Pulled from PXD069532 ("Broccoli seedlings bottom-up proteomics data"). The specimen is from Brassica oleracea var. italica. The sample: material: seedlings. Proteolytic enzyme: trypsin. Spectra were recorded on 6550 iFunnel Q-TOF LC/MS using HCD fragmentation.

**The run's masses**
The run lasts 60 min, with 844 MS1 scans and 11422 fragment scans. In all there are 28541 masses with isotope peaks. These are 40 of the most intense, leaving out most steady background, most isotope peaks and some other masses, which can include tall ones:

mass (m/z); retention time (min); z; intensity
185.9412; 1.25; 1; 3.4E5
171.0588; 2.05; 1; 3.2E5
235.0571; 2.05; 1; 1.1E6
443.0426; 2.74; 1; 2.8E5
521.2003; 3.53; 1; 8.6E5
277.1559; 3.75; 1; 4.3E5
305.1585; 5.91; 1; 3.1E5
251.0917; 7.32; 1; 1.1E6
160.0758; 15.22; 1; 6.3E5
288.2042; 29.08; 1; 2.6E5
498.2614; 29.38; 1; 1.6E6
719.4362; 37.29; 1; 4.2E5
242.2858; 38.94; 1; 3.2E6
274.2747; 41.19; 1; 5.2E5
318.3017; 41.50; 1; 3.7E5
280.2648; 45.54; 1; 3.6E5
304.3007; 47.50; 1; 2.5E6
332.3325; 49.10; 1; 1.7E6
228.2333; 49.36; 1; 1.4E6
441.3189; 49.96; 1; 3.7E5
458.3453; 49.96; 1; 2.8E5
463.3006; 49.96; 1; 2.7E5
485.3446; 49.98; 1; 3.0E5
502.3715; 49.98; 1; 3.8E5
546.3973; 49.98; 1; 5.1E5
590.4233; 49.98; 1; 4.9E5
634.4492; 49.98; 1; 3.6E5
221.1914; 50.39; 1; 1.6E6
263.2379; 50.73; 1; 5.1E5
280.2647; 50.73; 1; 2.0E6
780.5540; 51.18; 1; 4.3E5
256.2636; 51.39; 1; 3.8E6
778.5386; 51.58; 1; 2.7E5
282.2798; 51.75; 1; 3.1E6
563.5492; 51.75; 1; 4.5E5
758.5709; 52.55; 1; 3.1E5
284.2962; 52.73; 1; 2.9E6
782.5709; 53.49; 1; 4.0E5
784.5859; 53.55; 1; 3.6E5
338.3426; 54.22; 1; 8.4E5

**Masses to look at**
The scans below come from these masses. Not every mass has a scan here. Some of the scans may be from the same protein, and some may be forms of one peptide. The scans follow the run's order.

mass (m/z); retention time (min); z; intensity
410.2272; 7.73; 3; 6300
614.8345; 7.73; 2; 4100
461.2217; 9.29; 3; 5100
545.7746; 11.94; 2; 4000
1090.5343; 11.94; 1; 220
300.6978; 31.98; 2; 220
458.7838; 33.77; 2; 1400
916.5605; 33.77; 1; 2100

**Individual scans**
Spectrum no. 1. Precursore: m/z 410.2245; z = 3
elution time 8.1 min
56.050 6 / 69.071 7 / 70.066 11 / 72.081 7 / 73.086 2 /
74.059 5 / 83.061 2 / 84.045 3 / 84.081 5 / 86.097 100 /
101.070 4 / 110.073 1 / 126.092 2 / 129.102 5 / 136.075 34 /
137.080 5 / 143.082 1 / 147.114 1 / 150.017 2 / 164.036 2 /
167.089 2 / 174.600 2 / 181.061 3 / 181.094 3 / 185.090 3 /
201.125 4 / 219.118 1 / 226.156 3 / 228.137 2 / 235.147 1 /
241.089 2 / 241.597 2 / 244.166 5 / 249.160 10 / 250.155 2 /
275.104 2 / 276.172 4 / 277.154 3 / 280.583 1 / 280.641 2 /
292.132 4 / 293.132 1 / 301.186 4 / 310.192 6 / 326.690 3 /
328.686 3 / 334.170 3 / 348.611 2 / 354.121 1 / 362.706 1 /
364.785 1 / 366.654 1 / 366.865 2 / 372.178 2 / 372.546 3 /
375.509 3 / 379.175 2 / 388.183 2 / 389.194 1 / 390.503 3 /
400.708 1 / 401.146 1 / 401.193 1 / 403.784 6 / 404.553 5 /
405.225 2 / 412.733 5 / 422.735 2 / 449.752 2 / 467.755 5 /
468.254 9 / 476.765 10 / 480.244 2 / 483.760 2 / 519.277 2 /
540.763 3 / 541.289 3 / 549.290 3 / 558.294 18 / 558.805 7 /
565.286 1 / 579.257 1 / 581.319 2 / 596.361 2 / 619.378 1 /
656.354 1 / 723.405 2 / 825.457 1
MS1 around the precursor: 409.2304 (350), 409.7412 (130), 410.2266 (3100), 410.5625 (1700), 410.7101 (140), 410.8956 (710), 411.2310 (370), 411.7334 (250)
Putative peptide: LYQTIGSYRK
Match confidence: fairly confident, 85%
Source protein: F-box associated beta-propeller type 1 domain-containing protein (BOLC3T17660H, A0A3P6BE82)
Marked peaks:
ion	m/z
immonium L/I	86.097
immonium Y	136.075
y9(2+)	558.294
a2	249.160
y8(2+)	476.765
y8-NH3(2+)	468.254
y7(2+)	412.733
y8-H2O(2+)	467.755
y1-H2O	129.102
immonium Y isotope	137.080
y1(2+)	74.059
p-NH3(3+)	404.553
immonium K-NH3	84.081
immonium Q	101.070
immonium Q-NH3	84.045
y9-H2O(2+)	549.290
b2	277.154
b3-NH3	388.183
y6	723.405
y1	147.114

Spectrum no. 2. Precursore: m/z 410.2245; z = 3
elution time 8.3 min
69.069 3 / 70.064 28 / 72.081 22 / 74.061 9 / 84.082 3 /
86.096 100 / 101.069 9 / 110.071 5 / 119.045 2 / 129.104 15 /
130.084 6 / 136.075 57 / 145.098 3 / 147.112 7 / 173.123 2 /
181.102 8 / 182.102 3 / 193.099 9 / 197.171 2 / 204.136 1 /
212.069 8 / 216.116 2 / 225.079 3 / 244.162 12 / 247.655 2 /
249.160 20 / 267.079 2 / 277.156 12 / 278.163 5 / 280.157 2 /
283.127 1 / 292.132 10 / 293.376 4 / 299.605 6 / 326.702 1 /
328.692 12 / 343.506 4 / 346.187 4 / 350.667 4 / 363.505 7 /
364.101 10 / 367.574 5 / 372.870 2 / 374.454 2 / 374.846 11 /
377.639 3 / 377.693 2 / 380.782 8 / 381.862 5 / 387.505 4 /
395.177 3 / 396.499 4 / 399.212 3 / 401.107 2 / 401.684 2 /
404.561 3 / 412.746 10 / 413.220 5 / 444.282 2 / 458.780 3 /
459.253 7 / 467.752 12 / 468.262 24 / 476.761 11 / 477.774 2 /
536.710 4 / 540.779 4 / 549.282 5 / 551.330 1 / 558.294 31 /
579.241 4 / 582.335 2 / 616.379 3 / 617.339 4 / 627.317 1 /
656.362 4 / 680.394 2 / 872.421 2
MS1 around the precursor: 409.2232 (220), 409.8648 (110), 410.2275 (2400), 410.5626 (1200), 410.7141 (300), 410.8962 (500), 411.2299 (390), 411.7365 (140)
The same precursor as scan 1 and at about the same time. Recurring here: scan 1's b2, y1, y1(2+), y8(2+) and y9(2+).
Putative peptide: LYQTIGSYRK
Match confidence: tentative, 55%
Source protein: F-box associated beta-propeller type 1 domain-containing protein (BOLC3T17660H, A0A3P6BE82), if the peptide is right
Marked peaks:
ion	m/z
immonium L/I	86.096
immonium Y	136.075
y9(2+)	558.294
a2	249.160
y8-H2O(2+)	467.752
b2	277.156
y8(2+)	476.761
y1(2+)	74.061
immonium Q	101.069
y1	147.112
y1-NH3	130.084
y9-H2O(2+)	549.282
immonium K-NH3	84.082

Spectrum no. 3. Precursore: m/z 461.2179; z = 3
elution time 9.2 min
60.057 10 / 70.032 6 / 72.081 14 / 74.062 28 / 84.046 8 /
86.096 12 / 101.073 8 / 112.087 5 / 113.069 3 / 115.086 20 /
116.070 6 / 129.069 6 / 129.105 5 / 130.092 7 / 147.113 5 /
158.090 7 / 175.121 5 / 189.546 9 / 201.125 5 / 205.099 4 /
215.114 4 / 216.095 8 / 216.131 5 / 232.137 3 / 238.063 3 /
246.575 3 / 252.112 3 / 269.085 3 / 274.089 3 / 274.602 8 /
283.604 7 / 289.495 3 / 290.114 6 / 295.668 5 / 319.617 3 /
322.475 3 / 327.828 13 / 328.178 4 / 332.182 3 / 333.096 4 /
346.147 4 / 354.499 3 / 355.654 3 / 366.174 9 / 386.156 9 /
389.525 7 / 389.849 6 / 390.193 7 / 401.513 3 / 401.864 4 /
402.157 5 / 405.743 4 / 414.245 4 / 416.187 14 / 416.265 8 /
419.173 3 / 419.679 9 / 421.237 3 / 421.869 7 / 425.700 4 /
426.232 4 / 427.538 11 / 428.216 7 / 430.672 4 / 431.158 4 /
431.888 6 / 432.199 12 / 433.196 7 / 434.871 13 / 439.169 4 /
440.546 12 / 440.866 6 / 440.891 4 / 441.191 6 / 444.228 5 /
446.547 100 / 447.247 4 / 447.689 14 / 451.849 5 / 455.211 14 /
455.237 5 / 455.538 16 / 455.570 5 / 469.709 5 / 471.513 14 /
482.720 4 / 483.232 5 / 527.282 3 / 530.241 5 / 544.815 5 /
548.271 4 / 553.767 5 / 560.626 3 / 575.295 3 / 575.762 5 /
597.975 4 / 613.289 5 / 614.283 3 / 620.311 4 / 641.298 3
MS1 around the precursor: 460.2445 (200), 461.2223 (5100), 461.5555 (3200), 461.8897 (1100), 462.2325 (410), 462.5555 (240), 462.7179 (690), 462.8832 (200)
Putative peptide: not identified

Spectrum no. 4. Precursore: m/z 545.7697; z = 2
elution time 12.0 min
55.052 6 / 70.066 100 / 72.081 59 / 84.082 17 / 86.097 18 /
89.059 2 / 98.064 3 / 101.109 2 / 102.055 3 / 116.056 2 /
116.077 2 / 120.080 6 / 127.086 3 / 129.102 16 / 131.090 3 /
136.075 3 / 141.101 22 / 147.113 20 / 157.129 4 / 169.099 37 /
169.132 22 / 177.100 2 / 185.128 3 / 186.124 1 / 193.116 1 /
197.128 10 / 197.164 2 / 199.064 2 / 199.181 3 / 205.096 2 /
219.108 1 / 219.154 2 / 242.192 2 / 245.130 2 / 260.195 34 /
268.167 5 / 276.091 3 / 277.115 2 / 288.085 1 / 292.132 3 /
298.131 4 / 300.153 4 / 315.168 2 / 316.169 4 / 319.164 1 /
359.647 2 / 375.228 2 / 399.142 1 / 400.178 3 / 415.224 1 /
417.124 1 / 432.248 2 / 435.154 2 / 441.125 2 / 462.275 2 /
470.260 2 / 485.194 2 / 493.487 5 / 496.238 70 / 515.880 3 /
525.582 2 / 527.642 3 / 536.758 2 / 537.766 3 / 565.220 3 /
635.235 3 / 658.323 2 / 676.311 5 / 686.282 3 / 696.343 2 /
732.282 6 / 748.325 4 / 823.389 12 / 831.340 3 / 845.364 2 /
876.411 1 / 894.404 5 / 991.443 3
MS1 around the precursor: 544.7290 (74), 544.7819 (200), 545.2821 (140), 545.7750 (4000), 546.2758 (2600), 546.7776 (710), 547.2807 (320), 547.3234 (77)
Putative peptide: VPAFEDGDLK
Match confidence: confident, 99%
Source protein: glutathione transferase (BOLC2T09943H, A0A3P6CZ35)
Marked peaks:
ion	m/z
immonium P	70.066
y9(2+)	496.238
immonium V	72.081
internal-PA	169.099
y2	260.195
a2	169.132
internal-PA-CO	141.101
y1	147.113
immonium L/I	86.097
immonium K-NH3	84.082
y1-H2O	129.102
y7	823.389
b2	197.128
immonium F	120.080
b3	268.167
y8	894.404
y6	676.311
b8	831.340
immonium E	102.055
y4	432.248
y3	375.228
internal-FE	277.115
internal-EDGD	417.124
y8-H2O	876.411
y4-NH3	415.224

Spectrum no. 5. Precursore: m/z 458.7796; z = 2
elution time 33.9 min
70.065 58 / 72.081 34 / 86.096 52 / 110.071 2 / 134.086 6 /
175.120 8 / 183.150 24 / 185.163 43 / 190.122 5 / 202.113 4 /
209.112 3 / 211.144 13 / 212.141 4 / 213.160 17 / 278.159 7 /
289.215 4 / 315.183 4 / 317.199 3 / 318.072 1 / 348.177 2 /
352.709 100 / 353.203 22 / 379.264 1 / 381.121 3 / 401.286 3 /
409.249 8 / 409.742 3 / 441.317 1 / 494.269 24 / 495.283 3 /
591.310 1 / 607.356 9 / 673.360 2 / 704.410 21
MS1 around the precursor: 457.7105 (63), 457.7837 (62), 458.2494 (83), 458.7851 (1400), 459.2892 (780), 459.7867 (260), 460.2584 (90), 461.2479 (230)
Putative peptide: VLPLATFR
Match confidence: confident, 99%
Source protein: MATH domain-containing protein (BOLC3T17397H, A0A3P6AW52)
Marked peaks:
ion	m/z
y6(2+)	352.709
immonium P	70.065
immonium L/I	86.096
a2	185.163
immonium V	72.081
internal-LP-CO	183.150
y4	494.269
y6	704.410
b2	213.160
internal-LP	211.144
y5	607.356
y1	175.120
y7(2+)	409.249

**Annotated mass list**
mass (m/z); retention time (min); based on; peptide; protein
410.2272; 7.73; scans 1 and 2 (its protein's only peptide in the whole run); LYQTIGSYRK; F-box associated beta-propeller type 1 domain-containing protein (A0A3P6BE82) (rests on one peptide)
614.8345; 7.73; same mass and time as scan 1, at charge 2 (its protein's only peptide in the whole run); LYQTIGSYRK; F-box associated beta-propeller type 1 domain-containing protein (A0A3P6BE82) (rests on one peptide)
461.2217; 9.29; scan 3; unknown; -
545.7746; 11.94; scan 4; VPAFEDGDLK; glutathione transferase (A0A3P6CZ35)
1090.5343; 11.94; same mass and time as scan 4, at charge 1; VPAFEDGDLK; glutathione transferase (A0A3P6CZ35)
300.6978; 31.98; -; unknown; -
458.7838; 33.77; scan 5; VLPLATFR; MATH domain-containing protein (A0A3P6AW52)
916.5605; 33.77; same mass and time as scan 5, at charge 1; VLPLATFR; MATH domain-containing protein (A0A3P6AW52)